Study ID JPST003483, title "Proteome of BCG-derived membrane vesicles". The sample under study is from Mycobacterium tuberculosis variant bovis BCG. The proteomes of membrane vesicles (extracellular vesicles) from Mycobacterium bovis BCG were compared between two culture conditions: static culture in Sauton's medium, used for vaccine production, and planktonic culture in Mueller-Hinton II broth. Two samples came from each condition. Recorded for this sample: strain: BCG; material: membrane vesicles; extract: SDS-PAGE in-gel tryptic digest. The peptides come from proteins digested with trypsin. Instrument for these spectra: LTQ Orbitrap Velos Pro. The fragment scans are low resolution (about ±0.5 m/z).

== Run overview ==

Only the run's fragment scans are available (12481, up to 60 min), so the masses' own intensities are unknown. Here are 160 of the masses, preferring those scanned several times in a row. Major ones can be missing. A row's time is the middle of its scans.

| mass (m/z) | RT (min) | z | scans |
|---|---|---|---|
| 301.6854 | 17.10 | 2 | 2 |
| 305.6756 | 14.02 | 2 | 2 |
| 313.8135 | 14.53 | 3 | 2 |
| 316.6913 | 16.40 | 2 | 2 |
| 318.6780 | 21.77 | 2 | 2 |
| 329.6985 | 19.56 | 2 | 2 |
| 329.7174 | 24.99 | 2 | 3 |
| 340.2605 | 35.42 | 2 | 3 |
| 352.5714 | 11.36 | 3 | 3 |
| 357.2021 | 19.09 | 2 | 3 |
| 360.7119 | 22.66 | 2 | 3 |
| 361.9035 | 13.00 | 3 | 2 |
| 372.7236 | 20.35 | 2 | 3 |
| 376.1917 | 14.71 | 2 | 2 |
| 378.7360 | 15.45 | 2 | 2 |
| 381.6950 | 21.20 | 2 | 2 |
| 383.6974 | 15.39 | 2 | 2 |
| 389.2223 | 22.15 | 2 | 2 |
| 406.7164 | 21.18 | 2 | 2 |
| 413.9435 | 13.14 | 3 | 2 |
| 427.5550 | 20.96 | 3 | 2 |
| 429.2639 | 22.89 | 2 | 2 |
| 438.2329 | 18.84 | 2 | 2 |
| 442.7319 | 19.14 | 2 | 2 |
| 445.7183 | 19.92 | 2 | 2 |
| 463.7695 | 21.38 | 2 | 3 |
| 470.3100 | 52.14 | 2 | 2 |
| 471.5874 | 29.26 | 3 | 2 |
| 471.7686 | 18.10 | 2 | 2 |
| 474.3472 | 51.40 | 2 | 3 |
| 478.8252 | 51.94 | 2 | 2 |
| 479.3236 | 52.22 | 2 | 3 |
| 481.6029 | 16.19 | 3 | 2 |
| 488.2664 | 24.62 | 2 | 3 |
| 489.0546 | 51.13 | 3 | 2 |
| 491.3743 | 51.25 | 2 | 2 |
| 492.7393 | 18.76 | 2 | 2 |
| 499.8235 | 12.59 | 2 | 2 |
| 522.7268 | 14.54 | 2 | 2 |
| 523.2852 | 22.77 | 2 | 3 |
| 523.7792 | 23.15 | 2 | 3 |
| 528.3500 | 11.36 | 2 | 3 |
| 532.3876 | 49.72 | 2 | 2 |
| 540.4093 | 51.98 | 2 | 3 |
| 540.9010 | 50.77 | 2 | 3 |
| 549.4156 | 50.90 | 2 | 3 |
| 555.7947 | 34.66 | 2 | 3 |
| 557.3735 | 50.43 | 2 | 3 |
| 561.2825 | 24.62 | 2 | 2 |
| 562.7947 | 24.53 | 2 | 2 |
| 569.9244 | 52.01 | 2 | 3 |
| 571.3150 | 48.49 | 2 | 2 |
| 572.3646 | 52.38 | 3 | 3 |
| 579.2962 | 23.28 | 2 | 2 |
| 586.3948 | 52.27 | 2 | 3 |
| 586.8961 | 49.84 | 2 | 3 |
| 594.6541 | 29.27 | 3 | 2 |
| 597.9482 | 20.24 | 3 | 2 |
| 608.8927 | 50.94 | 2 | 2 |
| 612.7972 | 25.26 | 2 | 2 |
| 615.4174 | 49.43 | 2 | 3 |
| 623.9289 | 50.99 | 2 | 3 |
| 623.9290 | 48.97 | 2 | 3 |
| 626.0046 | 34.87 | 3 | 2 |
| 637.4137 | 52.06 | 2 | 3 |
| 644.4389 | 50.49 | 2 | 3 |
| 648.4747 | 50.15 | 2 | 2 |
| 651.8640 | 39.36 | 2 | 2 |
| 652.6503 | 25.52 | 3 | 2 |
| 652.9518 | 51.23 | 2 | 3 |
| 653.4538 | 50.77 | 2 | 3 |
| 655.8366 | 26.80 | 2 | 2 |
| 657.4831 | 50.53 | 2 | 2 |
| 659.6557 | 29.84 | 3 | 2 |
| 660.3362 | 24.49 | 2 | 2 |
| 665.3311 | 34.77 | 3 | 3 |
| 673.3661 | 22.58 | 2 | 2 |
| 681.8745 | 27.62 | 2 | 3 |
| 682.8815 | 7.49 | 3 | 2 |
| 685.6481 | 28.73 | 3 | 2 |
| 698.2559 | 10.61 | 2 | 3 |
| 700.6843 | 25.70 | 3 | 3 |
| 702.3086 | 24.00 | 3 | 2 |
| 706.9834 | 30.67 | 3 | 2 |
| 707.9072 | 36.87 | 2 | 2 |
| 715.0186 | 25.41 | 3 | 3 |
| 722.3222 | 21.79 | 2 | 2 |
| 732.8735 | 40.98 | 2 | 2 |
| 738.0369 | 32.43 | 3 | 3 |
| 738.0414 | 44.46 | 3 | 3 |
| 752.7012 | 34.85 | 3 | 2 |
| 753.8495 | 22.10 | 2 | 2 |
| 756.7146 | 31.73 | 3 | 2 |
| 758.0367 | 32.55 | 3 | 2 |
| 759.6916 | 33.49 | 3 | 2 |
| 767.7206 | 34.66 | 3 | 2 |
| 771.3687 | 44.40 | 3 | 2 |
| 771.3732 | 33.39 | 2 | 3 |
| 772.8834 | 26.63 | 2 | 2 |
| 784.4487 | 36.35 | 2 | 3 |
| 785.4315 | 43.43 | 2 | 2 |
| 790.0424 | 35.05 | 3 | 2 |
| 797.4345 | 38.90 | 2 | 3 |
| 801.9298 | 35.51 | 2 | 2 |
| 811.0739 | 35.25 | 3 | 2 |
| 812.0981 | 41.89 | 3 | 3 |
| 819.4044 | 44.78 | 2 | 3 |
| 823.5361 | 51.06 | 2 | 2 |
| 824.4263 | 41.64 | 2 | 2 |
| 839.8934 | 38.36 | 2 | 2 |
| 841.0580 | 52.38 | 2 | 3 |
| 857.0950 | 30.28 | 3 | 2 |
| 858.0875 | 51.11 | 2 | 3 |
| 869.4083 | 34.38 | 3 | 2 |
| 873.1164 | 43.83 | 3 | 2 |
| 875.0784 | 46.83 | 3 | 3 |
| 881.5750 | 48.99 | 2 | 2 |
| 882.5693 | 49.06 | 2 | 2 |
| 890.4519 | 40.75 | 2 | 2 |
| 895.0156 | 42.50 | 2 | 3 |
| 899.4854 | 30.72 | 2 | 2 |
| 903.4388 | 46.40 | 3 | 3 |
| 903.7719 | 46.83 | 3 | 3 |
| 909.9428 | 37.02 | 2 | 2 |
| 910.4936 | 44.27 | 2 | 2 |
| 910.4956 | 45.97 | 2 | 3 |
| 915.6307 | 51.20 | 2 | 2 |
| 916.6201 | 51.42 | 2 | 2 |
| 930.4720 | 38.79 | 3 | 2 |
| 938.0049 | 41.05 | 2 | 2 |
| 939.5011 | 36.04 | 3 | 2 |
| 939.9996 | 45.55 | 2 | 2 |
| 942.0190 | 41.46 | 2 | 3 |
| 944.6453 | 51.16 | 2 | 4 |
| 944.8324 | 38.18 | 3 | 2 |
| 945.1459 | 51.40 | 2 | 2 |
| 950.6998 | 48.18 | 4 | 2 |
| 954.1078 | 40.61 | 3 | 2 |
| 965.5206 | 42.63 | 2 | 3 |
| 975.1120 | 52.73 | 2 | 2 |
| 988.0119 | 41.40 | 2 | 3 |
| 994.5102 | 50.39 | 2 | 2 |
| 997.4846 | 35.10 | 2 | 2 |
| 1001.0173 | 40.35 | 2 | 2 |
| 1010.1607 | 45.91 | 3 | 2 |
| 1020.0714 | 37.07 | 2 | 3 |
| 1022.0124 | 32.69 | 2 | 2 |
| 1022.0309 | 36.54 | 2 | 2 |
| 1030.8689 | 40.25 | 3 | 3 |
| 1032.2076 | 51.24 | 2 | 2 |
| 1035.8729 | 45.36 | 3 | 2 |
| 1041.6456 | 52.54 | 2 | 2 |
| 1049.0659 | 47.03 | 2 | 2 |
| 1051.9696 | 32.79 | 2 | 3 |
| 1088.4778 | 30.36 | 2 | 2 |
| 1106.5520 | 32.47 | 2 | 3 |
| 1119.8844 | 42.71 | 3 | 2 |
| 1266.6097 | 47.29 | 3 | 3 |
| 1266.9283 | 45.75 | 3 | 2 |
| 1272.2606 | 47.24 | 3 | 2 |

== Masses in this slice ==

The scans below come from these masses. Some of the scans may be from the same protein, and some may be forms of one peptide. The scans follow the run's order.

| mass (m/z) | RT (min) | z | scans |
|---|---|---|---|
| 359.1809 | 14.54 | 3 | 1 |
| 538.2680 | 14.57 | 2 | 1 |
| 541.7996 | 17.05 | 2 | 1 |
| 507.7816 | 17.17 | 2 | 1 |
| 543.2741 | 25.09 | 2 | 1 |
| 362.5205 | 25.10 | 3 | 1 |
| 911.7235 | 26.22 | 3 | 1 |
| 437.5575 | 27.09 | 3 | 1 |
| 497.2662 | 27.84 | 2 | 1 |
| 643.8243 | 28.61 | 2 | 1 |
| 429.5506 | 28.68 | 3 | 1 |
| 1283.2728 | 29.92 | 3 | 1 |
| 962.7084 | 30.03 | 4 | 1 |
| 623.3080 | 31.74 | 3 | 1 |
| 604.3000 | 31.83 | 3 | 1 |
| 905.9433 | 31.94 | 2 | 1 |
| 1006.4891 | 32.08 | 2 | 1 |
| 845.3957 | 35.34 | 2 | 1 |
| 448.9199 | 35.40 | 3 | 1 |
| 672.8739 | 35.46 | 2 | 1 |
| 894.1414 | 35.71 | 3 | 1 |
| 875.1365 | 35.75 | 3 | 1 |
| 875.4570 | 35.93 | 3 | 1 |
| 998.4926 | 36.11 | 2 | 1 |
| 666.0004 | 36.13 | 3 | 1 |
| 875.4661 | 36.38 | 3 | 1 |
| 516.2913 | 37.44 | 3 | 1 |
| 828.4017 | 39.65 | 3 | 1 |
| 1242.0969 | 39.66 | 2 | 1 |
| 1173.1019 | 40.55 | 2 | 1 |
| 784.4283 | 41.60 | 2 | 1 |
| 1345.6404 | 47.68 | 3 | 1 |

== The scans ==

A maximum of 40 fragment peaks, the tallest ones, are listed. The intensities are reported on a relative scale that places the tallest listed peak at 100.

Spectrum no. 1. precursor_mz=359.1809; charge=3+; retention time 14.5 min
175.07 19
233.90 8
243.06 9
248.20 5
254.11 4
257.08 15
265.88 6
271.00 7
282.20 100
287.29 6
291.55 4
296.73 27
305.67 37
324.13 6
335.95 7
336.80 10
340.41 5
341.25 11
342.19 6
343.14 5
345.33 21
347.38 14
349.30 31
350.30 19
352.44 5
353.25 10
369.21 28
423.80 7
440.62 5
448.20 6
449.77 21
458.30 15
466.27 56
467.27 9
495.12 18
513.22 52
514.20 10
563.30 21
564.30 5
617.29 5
Candidate sequences:
  SHNSSPPPPR: near certain
Assignments:
175.07: y1
369.21: y3
466.27: y4
233.90: y4^2+
563.30: y5
282.20: y5^2+
513.22: b5
257.08: b5^2+
305.67: b6^2+
254.11: y2-18
296.73: b6-18^2+
345.33: b7-18^2+
495.12: y9^2+ or b5-18
353.25: precursor-18^3+
467.27: y4 iso1
514.20: b5 iso1
564.30: y5 iso1

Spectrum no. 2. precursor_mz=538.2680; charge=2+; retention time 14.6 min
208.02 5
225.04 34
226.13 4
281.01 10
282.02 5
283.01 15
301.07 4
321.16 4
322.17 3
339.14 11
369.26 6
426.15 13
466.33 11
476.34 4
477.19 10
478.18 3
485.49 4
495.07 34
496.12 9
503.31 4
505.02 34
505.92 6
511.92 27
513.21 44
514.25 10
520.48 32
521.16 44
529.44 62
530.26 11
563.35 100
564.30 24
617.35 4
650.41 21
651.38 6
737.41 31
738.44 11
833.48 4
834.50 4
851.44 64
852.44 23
Same neutral mass as scan 1, in a different charge state and at about the same time. Shared peaks include scan 1's b5, y3, y4 and y5.
Candidate sequences:
  SHNSSPPPPR: near certain
Assignments:
369.26: y3
466.33: y4
563.35: y5
650.41: y6
737.41: y7
851.44: y8
225.04: b2
339.14: b3
426.15: b4
513.21: b5
833.48: y8-18
834.50: y8-17
321.16: b3-18
529.44: precursor-18^2+
514.25: b5 iso1
564.30: y5 iso1
651.38: y6 iso1
738.44: y7 iso1
852.44: y8 iso1

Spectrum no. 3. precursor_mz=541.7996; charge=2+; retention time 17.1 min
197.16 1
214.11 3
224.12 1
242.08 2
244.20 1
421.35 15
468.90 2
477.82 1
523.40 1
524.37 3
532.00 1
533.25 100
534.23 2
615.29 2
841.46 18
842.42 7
Candidate sequences:
  QLPESQRPK: near certain
Assignments:
244.20: y2
841.46: y7
421.35: y7^2+
242.08: b2
224.12: b2-18
214.11: a2
533.25: precursor-18^2+
842.42: y7 iso1

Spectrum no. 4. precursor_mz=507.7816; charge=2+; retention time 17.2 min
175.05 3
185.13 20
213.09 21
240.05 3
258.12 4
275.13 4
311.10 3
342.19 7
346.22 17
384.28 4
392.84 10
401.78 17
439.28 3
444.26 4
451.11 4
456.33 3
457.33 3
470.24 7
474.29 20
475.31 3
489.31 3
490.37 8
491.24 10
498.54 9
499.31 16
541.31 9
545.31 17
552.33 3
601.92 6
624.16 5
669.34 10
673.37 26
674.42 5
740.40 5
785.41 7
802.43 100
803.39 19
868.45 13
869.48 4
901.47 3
Candidate sequences:
  LVEQAQAQK: near certain
Assignments:
275.13: y2
346.22: y3
474.29: y4
545.31: y5
673.37: y6
802.43: y7
401.78: y7^2+
901.47: y8
213.09: b2
342.19: b3
470.24: b4
541.31: b5
669.34: b6
740.40: b7
868.45: b8
258.12: y2-17
456.33: y4-18
457.33: y4-17
785.41: y7-17
392.84: y7-18^2+
185.13: a2
498.54: precursor-18^2+
475.31: y4 iso1
674.42: y6 iso1
803.39: y7 iso1
869.48: b8 iso1

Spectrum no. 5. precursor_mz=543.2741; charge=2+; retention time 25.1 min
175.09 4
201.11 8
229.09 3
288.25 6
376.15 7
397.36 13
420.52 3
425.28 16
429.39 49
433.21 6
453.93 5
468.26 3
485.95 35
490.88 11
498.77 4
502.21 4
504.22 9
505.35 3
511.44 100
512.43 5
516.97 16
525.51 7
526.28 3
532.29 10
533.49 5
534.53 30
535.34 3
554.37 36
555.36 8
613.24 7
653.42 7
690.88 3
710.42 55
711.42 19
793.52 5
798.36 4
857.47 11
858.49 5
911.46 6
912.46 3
Candidate sequences:
  DLM(+15.99)GVEHLR: near certain
Assignments:
175.09: y1
288.25: y2
425.28: y3
554.37: y4
653.42: y5
710.42: y6
857.47: y7
429.39: y7^2+
485.95: y8^2+
229.09: b2
376.15: b3
433.21: b4
532.29: b5
798.36: b7
911.46: b8
201.11: a2
504.22: a5
534.53: precursor-18^2+
533.49: b5 iso1
555.36: y4 iso1
711.42: y6 iso1
858.49: y7 iso1
912.46: b8 iso1

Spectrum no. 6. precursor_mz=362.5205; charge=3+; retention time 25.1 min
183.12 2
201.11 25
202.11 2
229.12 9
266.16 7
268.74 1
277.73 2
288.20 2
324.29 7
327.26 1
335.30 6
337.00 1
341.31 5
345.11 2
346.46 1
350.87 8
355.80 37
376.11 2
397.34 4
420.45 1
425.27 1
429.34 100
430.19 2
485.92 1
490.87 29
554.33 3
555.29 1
The same neutral mass as scan 5, at another charge and at about the same time. The peaks in common include that scan's b2, b3, y4 and y7^2+.
Candidate sequences:
  DLM(+15.99)GVEHLR: near certain
Assignments:
554.33: y4
277.73: y4^2+
355.80: y6^2+
429.34: y7^2+
229.12: b2
376.11: b3
201.11: a2
555.29: y4 iso1

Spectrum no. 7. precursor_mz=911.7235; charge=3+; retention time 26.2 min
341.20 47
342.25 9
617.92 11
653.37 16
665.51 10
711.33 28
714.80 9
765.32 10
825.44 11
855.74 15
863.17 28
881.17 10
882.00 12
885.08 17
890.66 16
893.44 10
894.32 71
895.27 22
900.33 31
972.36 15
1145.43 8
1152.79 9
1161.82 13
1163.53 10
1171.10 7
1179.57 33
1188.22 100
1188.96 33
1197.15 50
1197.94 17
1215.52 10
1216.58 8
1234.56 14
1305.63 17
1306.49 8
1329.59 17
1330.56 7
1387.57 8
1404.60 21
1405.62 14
Candidate sequences:
  FAMNSM(+31.99)NSTFAAVNNEM(+15.99)NPDSAPPK: long shot
  FAM(+31.99)NSMNSTFAAVNNEM(+15.99)NPDSAPPK: long shot
Positional isomers that this scan does not fully resolve.
Assignments, taking the likeliest candidate:
341.20: y3
711.33: y7
825.44: y8
972.36: y9
1215.52: y11
1329.59: y12
665.51: y12^2+
714.80: y13^2+
1163.53: b10
1234.56: b11
617.92: b11^2+
1305.63: b12
653.37: b12^2+
1404.60: b13
1161.82: b21^2+
1197.15: b22^2+
1145.43: b10-18
1387.57: b13-17
1188.22: b22-18^2+
1306.49: b12 iso1
1330.56: y12 iso1
1405.62: b13 iso1

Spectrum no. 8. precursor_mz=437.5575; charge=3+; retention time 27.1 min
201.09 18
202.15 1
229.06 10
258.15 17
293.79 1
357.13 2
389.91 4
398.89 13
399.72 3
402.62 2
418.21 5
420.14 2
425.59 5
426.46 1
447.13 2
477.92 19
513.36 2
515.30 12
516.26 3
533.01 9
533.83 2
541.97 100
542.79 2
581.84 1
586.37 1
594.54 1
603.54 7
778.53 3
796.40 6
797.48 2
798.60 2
Candidate sequences:
  DLQRPDAPWGR: near certain
Assignments:
418.21: y3
515.30: y4
258.15: y4^2+
477.92: y8^2+
541.97: y9^2+
229.06: b2
357.13: b3
513.36: b4
796.40: b7
398.89: b7^2+
533.01: y9-18^2+
389.91: b7-18^2+
201.09: a2
516.26: y4 iso1
797.48: b7 iso1

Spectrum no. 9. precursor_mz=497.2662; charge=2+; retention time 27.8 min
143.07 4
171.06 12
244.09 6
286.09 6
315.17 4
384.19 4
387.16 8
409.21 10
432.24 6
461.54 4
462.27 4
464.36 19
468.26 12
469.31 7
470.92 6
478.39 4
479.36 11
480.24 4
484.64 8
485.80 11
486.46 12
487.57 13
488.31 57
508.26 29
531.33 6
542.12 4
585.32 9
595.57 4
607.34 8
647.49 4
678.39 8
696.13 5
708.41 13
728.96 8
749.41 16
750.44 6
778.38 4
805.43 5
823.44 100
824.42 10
Candidate sequences:
  AVDTVVFDK: near certain
Assignments:
409.21: y3
508.26: y4
607.34: y5
708.41: y6
823.44: y7
171.06: b2
286.09: b3
387.16: b4
585.32: b6
244.09: y2-18
805.43: y7-18
468.26: b5-18
143.07: a2
488.31: precursor-18^2+
824.42: y7 iso1

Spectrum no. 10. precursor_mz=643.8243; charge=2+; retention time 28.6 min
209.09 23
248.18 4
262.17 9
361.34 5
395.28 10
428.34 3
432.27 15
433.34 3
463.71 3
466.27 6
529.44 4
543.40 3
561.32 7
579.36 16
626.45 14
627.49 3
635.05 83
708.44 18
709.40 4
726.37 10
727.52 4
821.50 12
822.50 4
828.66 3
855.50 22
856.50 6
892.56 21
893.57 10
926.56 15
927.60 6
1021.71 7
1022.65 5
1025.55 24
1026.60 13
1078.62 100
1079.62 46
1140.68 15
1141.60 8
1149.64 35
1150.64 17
Candidate sequences:
  HAGEALFEAVDK: near certain
Assignments:
262.17: y2
361.34: y3
432.27: y4
708.44: y6
821.50: y7
892.56: y8
1021.71: y9
1078.62: y10
1149.64: y11
209.09: b2
395.28: b4
466.27: b5
579.36: b6
726.37: b7
855.50: b8
428.34: b8^2+
926.56: b9
1025.55: b10
1140.68: b11
543.40: y5-18
248.18: b3-18
635.05: precursor-18^2+
433.34: y4 iso1
727.52: b7 iso1
822.50: y7 iso1
856.50: b8 iso1
893.57: y8 iso1
927.60: b9 iso1
1022.65: y9 iso1
1026.60: b10 iso1
1079.62: y10 iso1
1141.60: b11 iso1
1150.64: y11 iso1

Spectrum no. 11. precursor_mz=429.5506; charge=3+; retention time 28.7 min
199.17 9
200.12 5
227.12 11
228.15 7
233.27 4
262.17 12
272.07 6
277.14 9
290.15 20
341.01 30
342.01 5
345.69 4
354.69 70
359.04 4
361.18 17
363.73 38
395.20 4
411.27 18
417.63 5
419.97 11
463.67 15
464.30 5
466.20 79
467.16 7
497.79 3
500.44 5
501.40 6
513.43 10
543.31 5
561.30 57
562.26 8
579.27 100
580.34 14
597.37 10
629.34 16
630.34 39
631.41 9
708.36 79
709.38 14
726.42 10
Same neutral mass as scan 10, in a different charge state and at about the same time. The peaks in common include scan 10's b4, b5, b6, b7, y2, y3 and y6.
Candidate sequences:
  HAGEALFEAVDK: near certain
Assignments:
262.17: y2
361.18: y3
561.30: y5
708.36: y6
354.69: y6^2+
411.27: y7^2+
395.20: b4
466.20: b5
579.27: b6
290.15: b6^2+
726.42: b7
363.73: b7^2+
463.67: b9^2+
513.43: b10^2+
543.31: y5-18
345.69: y6-18^2+
467.16: b5 iso1
562.26: y5 iso1
580.34: b6 iso1
709.38: y6 iso1

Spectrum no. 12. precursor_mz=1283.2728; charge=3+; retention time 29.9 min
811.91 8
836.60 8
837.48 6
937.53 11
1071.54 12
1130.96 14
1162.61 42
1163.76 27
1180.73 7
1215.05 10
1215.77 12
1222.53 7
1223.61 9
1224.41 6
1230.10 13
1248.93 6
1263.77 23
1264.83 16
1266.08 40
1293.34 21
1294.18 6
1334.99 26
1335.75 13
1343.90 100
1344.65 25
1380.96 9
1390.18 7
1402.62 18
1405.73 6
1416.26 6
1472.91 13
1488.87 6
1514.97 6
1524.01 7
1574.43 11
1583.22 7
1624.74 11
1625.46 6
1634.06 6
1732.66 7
Candidate sequences:
  (+42.01)-TEPAAATTTNASDEPATGAEQAVDTAATPQTPEPQPIR: toss-up
Assignments:
836.60: y7
937.53: y8
1162.61: y10
1263.77: y11
1405.73: y13
1223.61: y24^2+
1071.54: b11
1402.62: b14
1293.34: b27^2+
1343.90: b28^2+
1488.87: y14-18
1472.91: y29-18^2+
1163.76: y10 iso1
1264.83: y11 iso1

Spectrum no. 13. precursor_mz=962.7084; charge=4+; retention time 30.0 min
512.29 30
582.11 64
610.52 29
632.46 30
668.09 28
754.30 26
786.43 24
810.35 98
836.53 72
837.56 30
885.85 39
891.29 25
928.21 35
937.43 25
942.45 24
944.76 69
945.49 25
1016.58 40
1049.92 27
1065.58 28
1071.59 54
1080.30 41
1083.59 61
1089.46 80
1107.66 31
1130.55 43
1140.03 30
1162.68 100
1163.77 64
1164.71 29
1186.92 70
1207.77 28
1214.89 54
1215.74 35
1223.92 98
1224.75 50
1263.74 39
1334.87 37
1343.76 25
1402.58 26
Candidate sequences:
  (+42.01)-TEPAAATTTNASDEPATGAEQAVDTAATPQTPEPQPIR: very likely
Assignments:
610.52: y5
836.53: y7
937.43: y8
1065.58: y9
1162.68: y10
582.11: y10^2+
1263.74: y11
632.46: y11^2+
668.09: y12^2+
754.30: y14^2+
1089.46: y21^2+
1140.03: y22^2+
1223.92: y24^2+
512.29: b5
1071.59: b11
1402.58: b14
1343.76: b28^2+
1334.87: y12 or b28-18^2+
837.56: y7 iso1
1163.77: y10 iso1

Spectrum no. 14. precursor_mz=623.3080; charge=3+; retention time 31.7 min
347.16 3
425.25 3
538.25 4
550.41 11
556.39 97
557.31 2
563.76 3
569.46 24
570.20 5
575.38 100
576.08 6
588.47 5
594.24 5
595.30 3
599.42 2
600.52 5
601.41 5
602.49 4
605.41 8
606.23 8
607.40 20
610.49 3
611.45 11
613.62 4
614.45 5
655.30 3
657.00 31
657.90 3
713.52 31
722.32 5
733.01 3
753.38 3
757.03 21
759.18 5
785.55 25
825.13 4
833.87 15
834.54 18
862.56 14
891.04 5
Candidate sequences:
  SGGPGSLVSWESLGH(+57.02)QGR: likely
Assignments:
611.45: y5
607.40: y10^2+
657.00: y11^2+
713.52: y12^2+
757.03: y13^2+
785.55: y14^2+
833.87: y15^2+
862.56: y16^2+
575.38: y16^3+
891.04: y17^2+
655.30: b8
569.46: y16-18^3+
425.25: b6-18
538.25: b7-18
556.39: b7 or y15^3+

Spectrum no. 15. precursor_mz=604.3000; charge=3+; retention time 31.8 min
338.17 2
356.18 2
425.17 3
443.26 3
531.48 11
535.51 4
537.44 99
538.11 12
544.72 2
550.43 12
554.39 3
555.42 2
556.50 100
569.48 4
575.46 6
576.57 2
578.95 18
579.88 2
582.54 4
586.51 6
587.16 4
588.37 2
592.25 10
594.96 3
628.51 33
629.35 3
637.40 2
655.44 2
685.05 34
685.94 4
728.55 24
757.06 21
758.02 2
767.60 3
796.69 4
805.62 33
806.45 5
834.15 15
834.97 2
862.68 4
Candidate sequences:
  SGGPGSLVSWESLGHQGR: near certain
Assignments:
554.39: y5
535.51: y9^2+
578.95: y10^2+
628.51: y11^2+
685.05: y12^2+
728.55: y13^2+
757.06: y14^2+
805.62: y15^2+
537.44: y15^3+
834.15: y16^2+
862.68: y17^2+
356.18: b5
443.26: b6
655.44: b8
531.48: y15-18^3+
550.43: y16-18^3+
338.17: b5-18
425.17: b6-18
538.11: b7-18
637.40: b8-18
556.50: y16^3+ or b7

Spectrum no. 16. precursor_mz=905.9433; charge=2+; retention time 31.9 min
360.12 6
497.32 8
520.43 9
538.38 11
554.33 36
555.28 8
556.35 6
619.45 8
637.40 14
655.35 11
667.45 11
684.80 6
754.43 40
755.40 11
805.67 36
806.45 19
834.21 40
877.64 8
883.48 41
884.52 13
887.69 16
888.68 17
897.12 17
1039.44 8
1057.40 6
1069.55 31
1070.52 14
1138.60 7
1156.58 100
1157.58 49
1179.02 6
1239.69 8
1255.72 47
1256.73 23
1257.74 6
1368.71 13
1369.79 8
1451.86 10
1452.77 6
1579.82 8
The same neutral mass as scan 15, at another charge and at about the same time. Recurring here: that scan's b8, y5, y12^2+, y15^2+ and y16^2+.
Candidate sequences:
  SGGPGSLVSWESLGHQGR: near certain
Assignments:
360.12: y3
497.32: y4
554.33: y5
667.45: y6
754.43: y7
883.48: y8
1069.55: y9
1156.58: y10
1255.72: y11
1368.71: y12
684.80: y12^2+
805.67: y15^2+
834.21: y16^2+
556.35: b7
655.35: b8
1057.40: b11
1451.86: b15
1579.82: b16
1138.60: y10-18
619.45: y11-18^2+
538.38: b7-18
637.40: b8-18
1039.44: b11-18
1239.69: b13-18
897.12: precursor-18^2+
555.28: y5 iso1
755.40: y7 iso1
884.52: y8 iso1
1070.52: y9 iso1
1157.58: y10 iso1
1256.73: y11 iso1
1369.79: y12 iso1
1452.77: b15 iso1

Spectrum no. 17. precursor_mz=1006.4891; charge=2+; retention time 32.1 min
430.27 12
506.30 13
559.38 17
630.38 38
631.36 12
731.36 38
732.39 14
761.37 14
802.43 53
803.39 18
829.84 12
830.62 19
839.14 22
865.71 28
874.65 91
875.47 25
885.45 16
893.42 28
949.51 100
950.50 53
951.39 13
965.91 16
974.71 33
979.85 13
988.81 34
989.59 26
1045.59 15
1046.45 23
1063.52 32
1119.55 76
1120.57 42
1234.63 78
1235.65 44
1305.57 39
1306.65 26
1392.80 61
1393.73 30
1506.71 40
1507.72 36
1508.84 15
Candidate sequences:
  TYAGLNSADGIM(+15.99)ATAELAAR: near certain
Assignments:
430.27: y4
559.38: y5
630.38: y6
731.36: y7
802.43: y8
949.51: y9
1119.55: y11
1234.63: y12
1305.57: y13
1392.80: y14
1506.71: y15
839.14: y17^2+
874.65: y18^2+
506.30: b5
893.42: b9
1063.52: b11
761.37: b8-17
1046.45: b11-17
1045.59: y10-17 or b11-18
631.36: y6 iso1
732.39: y7 iso1
803.39: y8 iso1
1120.57: y11 iso1
1235.65: y12 iso1
1306.65: y13 iso1
1393.73: y14 iso1
1507.72: y15 iso1

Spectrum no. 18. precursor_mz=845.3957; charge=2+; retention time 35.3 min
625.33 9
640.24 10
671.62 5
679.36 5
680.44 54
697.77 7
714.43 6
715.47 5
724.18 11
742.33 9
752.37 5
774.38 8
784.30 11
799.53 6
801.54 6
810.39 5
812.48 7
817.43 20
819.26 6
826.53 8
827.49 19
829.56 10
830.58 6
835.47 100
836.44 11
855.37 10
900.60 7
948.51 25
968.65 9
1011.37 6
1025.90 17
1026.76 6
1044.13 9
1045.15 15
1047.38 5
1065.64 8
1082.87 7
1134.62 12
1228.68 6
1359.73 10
Candidate sequences:
  DAGSPQWLPIYDDGR: near certain
Assignments:
625.33: y5
835.47: y7
948.51: y8
1134.62: y9
1359.73: y11
680.44: y11^2+
724.18: y12^2+
752.37: y13^2+
742.33: b7
855.37: b8
1065.64: b10
1228.68: b11
817.43: y7-18
714.43: a7
827.49: a8

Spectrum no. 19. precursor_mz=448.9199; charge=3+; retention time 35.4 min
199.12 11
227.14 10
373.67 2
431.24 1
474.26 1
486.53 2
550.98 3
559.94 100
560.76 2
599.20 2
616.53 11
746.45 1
Candidate sequences:
  LLFREPDWLR: very likely
Assignments:
474.26: y3
486.53: y7^2+
559.94: y8^2+
373.67: y8^3+
616.53: y9^2+
227.14: b2
550.98: y8-18^2+
199.12: a2

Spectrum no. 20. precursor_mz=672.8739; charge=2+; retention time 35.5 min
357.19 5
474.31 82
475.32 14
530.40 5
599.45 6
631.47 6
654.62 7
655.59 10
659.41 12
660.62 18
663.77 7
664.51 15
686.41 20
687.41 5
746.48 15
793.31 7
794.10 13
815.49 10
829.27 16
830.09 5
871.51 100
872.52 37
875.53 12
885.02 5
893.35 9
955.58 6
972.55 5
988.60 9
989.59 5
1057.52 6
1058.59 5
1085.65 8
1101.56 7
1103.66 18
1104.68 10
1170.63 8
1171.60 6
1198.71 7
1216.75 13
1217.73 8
Candidate sequences:
  LLFREPDWLR: near certain
Assignments:
474.31: y3
686.41: y5
815.49: y6
530.40: b4
659.41: b5
871.51: b7
1057.52: b8
1170.63: b9
1101.56: y8-17
631.47: a5
475.32: y3 iso1
687.41: y5 iso1
872.52: b7 iso1
1058.59: b8 iso1
1171.60: b9 iso1

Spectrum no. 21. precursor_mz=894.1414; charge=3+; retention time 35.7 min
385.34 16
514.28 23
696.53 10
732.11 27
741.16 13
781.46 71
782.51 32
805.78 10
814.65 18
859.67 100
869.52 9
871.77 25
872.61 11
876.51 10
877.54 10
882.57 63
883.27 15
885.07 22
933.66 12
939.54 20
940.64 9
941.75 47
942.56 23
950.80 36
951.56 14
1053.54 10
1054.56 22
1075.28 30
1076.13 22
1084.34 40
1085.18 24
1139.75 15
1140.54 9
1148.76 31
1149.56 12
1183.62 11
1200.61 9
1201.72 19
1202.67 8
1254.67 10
Candidate sequences:
  IFVH(+57.02)SGPTIADLTAFNGTPAVEPIR: long shot
  (+57.02)-IFVHSGPTIADLTAFNGTPAVEPIR: long shot
Positional isomers that this scan does not fully resolve.
Assignments, taking the likeliest candidate:
385.34: y3
514.28: y4
781.46: y7
882.57: y8
939.54: y9
1053.54: y10
1200.61: y11
741.16: b14^2+
814.65: b15^2+
871.77: b16^2+
950.80: b18^2+
1084.34: b21^2+
1148.76: b22^2+
1183.62: y11-17
1254.67: y12-17
1201.72: y23-18^2+
696.53: b13-18^2+
732.11: b14-18^2+
941.75: b18-18^2+
1075.28: b21-18^2+
1139.75: b22-18^2+
782.51: y7 iso1
940.64: y9 iso1

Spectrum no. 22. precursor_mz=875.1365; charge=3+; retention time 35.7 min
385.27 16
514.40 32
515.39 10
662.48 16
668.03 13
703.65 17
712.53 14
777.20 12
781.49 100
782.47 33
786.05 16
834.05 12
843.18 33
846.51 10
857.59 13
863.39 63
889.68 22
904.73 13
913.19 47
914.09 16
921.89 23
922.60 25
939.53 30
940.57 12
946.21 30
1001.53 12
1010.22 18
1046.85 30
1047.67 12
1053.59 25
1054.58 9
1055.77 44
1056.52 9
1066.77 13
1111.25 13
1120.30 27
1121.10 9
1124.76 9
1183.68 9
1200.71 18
Candidate sequences:
  IFVHSGPTIADLTAFNGTPAVEPIR: very likely
Assignments:
385.27: y3
514.40: y4
781.49: y7
939.53: y9
1053.59: y10
1200.71: y11
712.53: b14^2+
786.05: b15^2+
843.18: b16^2+
921.89: b18^2+
1055.77: b21^2+
1120.30: b22^2+
1183.68: y11-17
668.03: b13-18^2+
834.05: b16-18^2+
913.19: b18-18^2+
1111.25: b22-18^2+
515.39: y4 iso1
782.47: y7 iso1
940.57: y9 iso1
1054.58: y10 iso1

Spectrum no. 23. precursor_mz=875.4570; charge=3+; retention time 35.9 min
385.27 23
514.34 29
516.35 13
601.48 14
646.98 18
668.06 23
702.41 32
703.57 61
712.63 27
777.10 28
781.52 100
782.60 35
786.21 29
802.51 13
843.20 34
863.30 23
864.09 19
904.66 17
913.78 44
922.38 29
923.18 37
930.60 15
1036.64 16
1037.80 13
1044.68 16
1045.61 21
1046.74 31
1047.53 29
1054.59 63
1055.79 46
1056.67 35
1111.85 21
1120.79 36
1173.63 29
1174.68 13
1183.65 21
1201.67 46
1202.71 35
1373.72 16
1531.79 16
Relative to scan 22, the neutral mass is about 0.96 Da heavier. Shared peaks include that scan's b14^2+, b15^2+, b16^2+, b18^2+, b22^2+, y3, y4 and y7.
Candidate sequences:
  IFVHSGPTIADLTAFN(+0.98)GTPAVEPIR: very likely
Assignments:
385.27: y3
514.34: y4
781.52: y7
1054.59: y10
1201.67: y11
601.48: y11^2+
1373.72: y13
712.63: b14^2+
786.21: b15^2+
843.20: b16^2+
922.38: b18^2+
1120.79: b22^2+
1036.64: y10-18
1183.65: y11-18
1173.63: y23-18^2+
668.06: b13-18^2+
703.57: b14-18^2+
777.10: b15-18^2+
1111.85: b22-18^2+
782.60: y7 iso1
1037.80: y10-18 iso1
1202.71: y11 iso1

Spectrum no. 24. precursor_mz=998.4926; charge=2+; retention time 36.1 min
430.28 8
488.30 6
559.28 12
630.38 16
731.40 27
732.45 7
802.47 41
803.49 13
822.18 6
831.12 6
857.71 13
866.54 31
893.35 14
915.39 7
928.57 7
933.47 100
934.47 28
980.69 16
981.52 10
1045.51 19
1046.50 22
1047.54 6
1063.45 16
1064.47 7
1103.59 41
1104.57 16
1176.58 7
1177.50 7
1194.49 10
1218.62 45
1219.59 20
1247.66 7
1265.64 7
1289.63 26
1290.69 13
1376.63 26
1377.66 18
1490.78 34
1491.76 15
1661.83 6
Against scan 17, this peptide measures about 15.99 Da lighter. Recurring here: that scan's b9, b11, y4, y5, y6, y7 and y8. Shifted by that mass: that scan's y9 to 933.47, y11 to 1103.59, y12 to 1218.62, y13 to 1289.63, y14 to 1376.63.
Candidate sequences:
  TYAGLNSADGIMATAELAAR: near certain
Assignments:
430.28: y4
559.28: y5
630.38: y6
731.40: y7
802.47: y8
933.47: y9
1103.59: y11
1218.62: y12
1289.63: y13
1376.63: y14
1490.78: y15
831.12: y17^2+
866.54: y18^2+
893.35: b9
1063.45: b11
1194.49: b12
1265.64: b13
915.39: y9-18
857.71: y18-18^2+
488.30: b5-18
1045.51: b11-18
1176.58: b12-18
1247.66: b13-18
1661.83: b17-18
1046.50: y10 or b11-17
732.45: y7 iso1
803.49: y8 iso1
934.47: y9 iso1
1064.47: b11 iso1
1104.57: y11 iso1
1219.59: y12 iso1
1290.69: y13 iso1
1377.66: y14 iso1
1491.76: y15 iso1

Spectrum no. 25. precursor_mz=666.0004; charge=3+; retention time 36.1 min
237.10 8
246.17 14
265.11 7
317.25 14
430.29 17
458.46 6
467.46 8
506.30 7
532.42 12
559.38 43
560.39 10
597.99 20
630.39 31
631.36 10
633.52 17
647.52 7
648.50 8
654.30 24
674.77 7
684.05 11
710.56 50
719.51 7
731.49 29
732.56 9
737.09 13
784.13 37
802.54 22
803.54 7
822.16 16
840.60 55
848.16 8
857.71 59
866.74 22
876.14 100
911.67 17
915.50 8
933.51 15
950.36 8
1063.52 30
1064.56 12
Same neutral mass as scan 24, in a different charge state and at about the same time. Shared peaks include scan 24's b11, y4, y5, y6, y7, y9 and y18^2+.
Candidate sequences:
  TYAGLNSADGIMATAELAAR: near certain
Assignments:
246.17: y2
317.25: y3
430.29: y4
559.38: y5
630.39: y6
731.49: y7
933.51: y9
866.74: y18^2+
265.11: b2
506.30: b5
950.36: b10
1063.52: b11
532.42: b11^2+
597.99: b12^2+
633.52: b13^2+
684.05: b14^2+
719.51: b15^2+
784.13: b16^2+
840.60: b17^2+
876.14: b18^2+
911.67: b19^2+
915.50: y9-18
737.09: y15-18^2+
822.16: y17-18^2+
674.77: b14-18^2+
710.56: b15-18^2+
237.10: a2
802.54: y8 or y16^2+
560.39: y5 iso1
631.36: y6 iso1
732.56: y7 iso1
1064.56: b11 iso1

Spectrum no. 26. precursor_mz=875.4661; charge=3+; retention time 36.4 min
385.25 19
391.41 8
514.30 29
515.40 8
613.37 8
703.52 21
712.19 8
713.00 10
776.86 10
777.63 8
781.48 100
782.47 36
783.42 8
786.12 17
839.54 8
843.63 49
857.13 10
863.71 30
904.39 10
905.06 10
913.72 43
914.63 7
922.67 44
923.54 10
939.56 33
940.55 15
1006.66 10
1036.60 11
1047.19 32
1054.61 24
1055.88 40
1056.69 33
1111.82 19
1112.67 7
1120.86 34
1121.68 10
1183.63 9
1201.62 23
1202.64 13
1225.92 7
Same precursor as scan 23 and at about the same time. Recurring here: scan 23's b16^2+, b18^2+, b22^2+, y3, y4, y7, y10 and y11.
Candidate sequences:
  IFVHSGPTIADLTAFN(+0.98)GTPAVEPIR: very likely
Assignments:
385.25: y3
514.30: y4
613.37: y5
781.48: y7
391.41: y7^2+
939.56: y9
1054.61: y10
1201.62: y11
839.54: b8
786.12: b15^2+
843.63: b16^2+
922.67: b18^2+
1006.66: b20^2+
1055.88: b21^2+
1120.86: b22^2+
1225.92: b24^2+
1036.60: y10-18
1183.63: y11-18
703.52: b14-18^2+
776.86: b15-18^2+
913.72: b18-18^2+
1047.19: b21-18^2+
1111.82: b22-18^2+
515.40: y4 iso1
782.47: y7 iso1
940.55: y9 iso1
1202.64: y11 iso1

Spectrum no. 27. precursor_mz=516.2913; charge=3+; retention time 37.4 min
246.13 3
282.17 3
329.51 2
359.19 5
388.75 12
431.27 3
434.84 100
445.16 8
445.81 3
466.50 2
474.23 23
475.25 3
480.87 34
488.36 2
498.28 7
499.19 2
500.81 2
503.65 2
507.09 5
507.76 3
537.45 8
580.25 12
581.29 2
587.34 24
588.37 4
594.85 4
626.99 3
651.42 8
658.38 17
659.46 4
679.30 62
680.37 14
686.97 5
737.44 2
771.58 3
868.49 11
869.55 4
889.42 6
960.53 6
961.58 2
Candidate sequences:
  DHLDVVPLALDLAR: near certain
Assignments:
246.13: y2
359.19: y3
474.23: y4
587.34: y5
658.38: y6
771.58: y7
868.49: y8
434.84: y8^2+
580.25: b5
679.30: b6
388.75: b7^2+
889.42: b8
445.16: b8^2+
960.53: b9
480.87: b9^2+
537.45: b10^2+
594.85: b11^2+
651.42: b12^2+
686.97: b13^2+
581.29: b5 iso1
588.37: y5 iso1
659.46: y6 iso1
680.37: b6 iso1
869.55: y8 iso1
961.58: b9 iso1

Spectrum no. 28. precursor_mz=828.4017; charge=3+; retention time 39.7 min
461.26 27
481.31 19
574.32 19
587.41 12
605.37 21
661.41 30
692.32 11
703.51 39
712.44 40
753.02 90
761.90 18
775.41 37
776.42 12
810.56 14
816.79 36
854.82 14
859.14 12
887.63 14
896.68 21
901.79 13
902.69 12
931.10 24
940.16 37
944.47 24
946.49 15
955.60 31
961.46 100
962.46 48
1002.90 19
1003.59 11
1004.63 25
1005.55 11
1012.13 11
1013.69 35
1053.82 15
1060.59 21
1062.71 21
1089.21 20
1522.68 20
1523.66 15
Candidate sequences:
  TDGALFSGPTFNNTVWNSLTANR: very likely
Assignments:
461.26: y4
574.32: y5
661.41: y6
775.41: y7
961.46: y8
481.31: y8^2+
1060.59: y9
896.68: y16^2+
940.16: y17^2+
1013.69: y18^2+
605.37: b6
692.32: b7
712.44: b14^2+
1522.68: b15
761.90: b15^2+
854.82: b16^2+
955.60: b18^2+
1012.13: b19^2+
1062.71: b20^2+
944.47: y8-17
810.56: y14-18^2+
859.14: y15-18^2+
887.63: y16-18^2+
931.10: y17-18^2+
1004.63: y18-18^2+
703.51: b14-18^2+
753.02: b15-18^2+
946.49: b18-18^2+
1002.90: b19-18^2+
1089.21: b21-18^2+
776.42: y7 iso1
962.46: y8 iso1
1523.66: b15 iso1

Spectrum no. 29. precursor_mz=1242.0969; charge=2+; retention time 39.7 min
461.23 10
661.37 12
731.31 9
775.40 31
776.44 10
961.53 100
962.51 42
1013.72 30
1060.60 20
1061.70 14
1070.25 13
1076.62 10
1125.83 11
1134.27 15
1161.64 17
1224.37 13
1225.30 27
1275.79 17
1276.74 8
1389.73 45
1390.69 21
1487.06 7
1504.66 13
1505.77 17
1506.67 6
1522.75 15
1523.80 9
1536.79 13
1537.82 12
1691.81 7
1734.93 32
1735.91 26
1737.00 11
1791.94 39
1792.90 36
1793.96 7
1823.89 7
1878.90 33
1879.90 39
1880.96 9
Same neutral mass as scan 28, in a different charge state and at about the same time. Recurring here: scan 28's b15, y4, y6, y7, y8, y9 and y18^2+.
Candidate sequences:
  TDGALFSGPTFNNTVWNSLTANR: near certain
Assignments:
461.23: y4
661.37: y6
775.40: y7
961.53: y8
1060.60: y9
1161.64: y10
1275.79: y11
1389.73: y12
1536.79: y13
1734.93: y15
1791.94: y16
1878.90: y17
1013.72: y18^2+
1070.25: y19^2+
1134.27: y21^2+
1522.75: b15
731.31: b8-18
1076.62: b11-18
1504.66: b15-18
1505.77: b15-17
1691.81: b16-17
776.44: y7 iso1
962.51: y8 iso1
1061.70: y9 iso1
1276.74: y11 iso1
1390.69: y12 iso1
1506.67: b15-17 iso1
1523.80: b15 iso1
1537.82: y13 iso1
1735.91: y15 iso1
1792.90: y16 iso1
1879.90: y17 iso1

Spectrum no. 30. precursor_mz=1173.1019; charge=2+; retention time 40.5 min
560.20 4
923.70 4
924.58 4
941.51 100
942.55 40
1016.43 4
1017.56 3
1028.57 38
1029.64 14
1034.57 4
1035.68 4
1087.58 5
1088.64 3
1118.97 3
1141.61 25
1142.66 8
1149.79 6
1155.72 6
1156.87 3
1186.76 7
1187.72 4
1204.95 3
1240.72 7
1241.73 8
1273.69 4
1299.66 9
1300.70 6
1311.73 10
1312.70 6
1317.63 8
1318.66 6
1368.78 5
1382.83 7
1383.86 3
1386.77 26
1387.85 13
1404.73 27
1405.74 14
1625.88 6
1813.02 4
Candidate sequences:
  YVATVADGWAAVLSPPGWTQQK: very likely
Assignments:
941.51: y8
1028.57: y9
1141.61: y10
1240.72: y11
1311.73: y12
1382.83: y13
1625.88: y15
1034.57: b10
1317.63: b13
1404.73: b14
924.58: y8-17
1016.43: b10-18
1087.58: b11-18
1186.76: b12-18
1299.66: b13-18
1386.77: b14-18
942.55: y8 iso1
1017.56: b10-18 iso1
1029.64: y9 iso1
1088.64: b11-18 iso1
1142.66: y10 iso1
1187.72: b12-18 iso1
1312.70: y12 iso1
1318.66: b13 iso1
1383.86: y13 iso1
1387.85: b14-18 iso1
1405.74: b14 iso1

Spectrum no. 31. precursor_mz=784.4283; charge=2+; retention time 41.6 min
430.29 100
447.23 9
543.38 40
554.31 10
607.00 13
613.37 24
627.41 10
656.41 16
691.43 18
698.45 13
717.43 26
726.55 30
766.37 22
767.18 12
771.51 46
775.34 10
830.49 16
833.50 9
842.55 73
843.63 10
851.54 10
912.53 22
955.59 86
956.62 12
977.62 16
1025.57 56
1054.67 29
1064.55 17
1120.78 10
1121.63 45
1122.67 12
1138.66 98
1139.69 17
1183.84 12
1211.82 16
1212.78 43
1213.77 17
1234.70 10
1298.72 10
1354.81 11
Candidate sequences:
  VGIDEVIADILPEGK: near certain
Assignments:
430.29: y4
543.38: y5
656.41: y6
771.51: y7
842.55: y8
955.59: y9
1054.67: y10
1183.84: y11
1298.72: y12
613.37: b6
726.55: b7
912.53: b9
1025.57: b10
1138.66: b11
698.45: a7
775.34: precursor-18^2+
843.63: y8 iso1
956.62: y9 iso1
1139.69: b11 iso1

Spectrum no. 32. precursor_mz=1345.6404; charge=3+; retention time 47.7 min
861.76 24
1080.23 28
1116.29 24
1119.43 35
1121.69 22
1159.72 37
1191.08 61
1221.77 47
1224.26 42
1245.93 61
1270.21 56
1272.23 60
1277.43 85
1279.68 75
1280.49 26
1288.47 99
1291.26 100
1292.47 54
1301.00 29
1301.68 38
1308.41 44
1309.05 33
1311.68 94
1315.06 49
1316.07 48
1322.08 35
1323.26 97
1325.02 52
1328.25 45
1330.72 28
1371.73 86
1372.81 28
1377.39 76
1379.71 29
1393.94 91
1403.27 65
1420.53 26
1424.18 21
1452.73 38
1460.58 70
Candidate sequences: none found

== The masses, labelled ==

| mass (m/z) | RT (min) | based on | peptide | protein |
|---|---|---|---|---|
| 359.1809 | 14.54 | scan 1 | SHNSSPPPPR | Alpha/beta-hydrolase family protein (A0A045IP38) |
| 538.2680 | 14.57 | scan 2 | SHNSSPPPPR | Alpha/beta-hydrolase family protein (A0A045IP38) |
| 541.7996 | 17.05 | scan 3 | QLPESQRPK | Alpha/beta-hydrolase family protein (A0A045IP38) |
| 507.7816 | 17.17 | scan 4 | LVEQAQAQK | ctpA |
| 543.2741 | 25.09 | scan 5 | DLM(+15.99)GVEHLR | Alpha/beta-hydrolase family protein (A0A045IP38) |
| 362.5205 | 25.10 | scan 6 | DLM(+15.99)GVEHLR | Alpha/beta-hydrolase family protein (A0A045IP38) |
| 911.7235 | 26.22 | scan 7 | FAMNSM(+31.99)NSTFAAVNNEM(+15.99)NPDSAPPK (only a guess) | Alpha/beta-hydrolase family protein (A0A045IP38), if the peptide is right |
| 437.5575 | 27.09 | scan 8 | DLQRPDAPWGR | Alpha/beta-hydrolase family protein (A0A045IP38) |
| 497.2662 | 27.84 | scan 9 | AVDTVVFDK | ctpA |
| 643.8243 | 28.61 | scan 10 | HAGEALFEAVDK | Alpha/beta-hydrolase family protein (A0A045IP38) |
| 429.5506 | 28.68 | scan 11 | HAGEALFEAVDK | Alpha/beta-hydrolase family protein (A0A045IP38) |
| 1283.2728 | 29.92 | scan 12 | (+42.01)-TEPAAATTTNASDEPATGAEQAVDTAATPQTPEPQPIR (uncertain) | Alpha/beta-hydrolase family protein (A0A045IP38), if the peptide is right |
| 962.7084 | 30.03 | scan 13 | (+42.01)-TEPAAATTTNASDEPATGAEQAVDTAATPQTPEPQPIR | Alpha/beta-hydrolase family protein (A0A045IP38) |
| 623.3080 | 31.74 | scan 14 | SGGPGSLVSWESLGH(+57.02)QGR (uncertain) | Alpha/beta-hydrolase family protein (A0A045IP38), if the peptide is right |
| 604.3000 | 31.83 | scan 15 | SGGPGSLVSWESLGHQGR | Alpha/beta-hydrolase family protein (A0A045IP38) |
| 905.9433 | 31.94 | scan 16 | SGGPGSLVSWESLGHQGR | Alpha/beta-hydrolase family protein (A0A045IP38) |
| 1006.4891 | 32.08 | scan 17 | TYAGLNSADGIM(+15.99)ATAELAAR | Alpha/beta-hydrolase family protein (A0A045IP38) |
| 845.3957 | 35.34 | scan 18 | DAGSPQWLPIYDDGR | Alpha/beta-hydrolase family protein (A0A045IP38) |
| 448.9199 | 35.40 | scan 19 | LLFREPDWLR | Alpha/beta-hydrolase family protein (A0A045IP38) |
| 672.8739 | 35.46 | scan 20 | LLFREPDWLR | Alpha/beta-hydrolase family protein (A0A045IP38) |
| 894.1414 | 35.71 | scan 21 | IFVH(+57.02)SGPTIADLTAFNGTPAVEPIR (only a guess) | Alpha/beta-hydrolase family protein (A0A045IP38), if the peptide is right |
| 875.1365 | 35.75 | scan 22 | IFVHSGPTIADLTAFNGTPAVEPIR | Alpha/beta-hydrolase family protein (A0A045IP38) |
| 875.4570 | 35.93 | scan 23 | IFVHSGPTIADLTAFN(+0.98)GTPAVEPIR | Alpha/beta-hydrolase family protein (A0A045IP38) |
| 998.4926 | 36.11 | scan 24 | TYAGLNSADGIMATAELAAR | Alpha/beta-hydrolase family protein (A0A045IP38) |
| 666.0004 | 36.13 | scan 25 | TYAGLNSADGIMATAELAAR | Alpha/beta-hydrolase family protein (A0A045IP38) |
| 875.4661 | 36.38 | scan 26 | IFVHSGPTIADLTAFN(+0.98)GTPAVEPIR | Alpha/beta-hydrolase family protein (A0A045IP38) |
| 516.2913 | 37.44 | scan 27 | DHLDVVPLALDLAR | ctpA |
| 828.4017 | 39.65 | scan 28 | TDGALFSGPTFNNTVWNSLTANR | Alpha/beta-hydrolase family protein (A0A045IP38) |
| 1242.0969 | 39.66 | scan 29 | TDGALFSGPTFNNTVWNSLTANR | Alpha/beta-hydrolase family protein (A0A045IP38) |
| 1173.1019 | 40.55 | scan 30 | YVATVADGWAAVLSPPGWTQQK | Alpha/beta-hydrolase family protein (A0A045IP38) |
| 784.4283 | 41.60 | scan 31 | VGIDEVIADILPEGK | ctpA |
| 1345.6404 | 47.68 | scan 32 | not assigned | - |

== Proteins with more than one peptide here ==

- Scans 1, 2, 3, 5, 6, 8, 10, 11, 13, 15, 16, 17, 18, 19, 20, 22, 23, 24, 25, 26, 28, 29 and 30: 13 peptides of Alpha/beta-hydrolase family protein (A4S10_01139, A0A045IP38). These scans cover residues 2-39, 102-111, 141-149, 246-308, 373-384, 388-396, 423-460, 470-480, 500-509 and 549-570 of its 587 residues. Scans 7, 12, 14 and 21 may belong here too.
- Scans 4, 9, 27 and 31: 4 peptides of Copper-exporting P-type ATPase (ctpA, P9WPU1). These scans cover residues 340-348, 436-444, 604-618 and 672-685 of its 761 residues.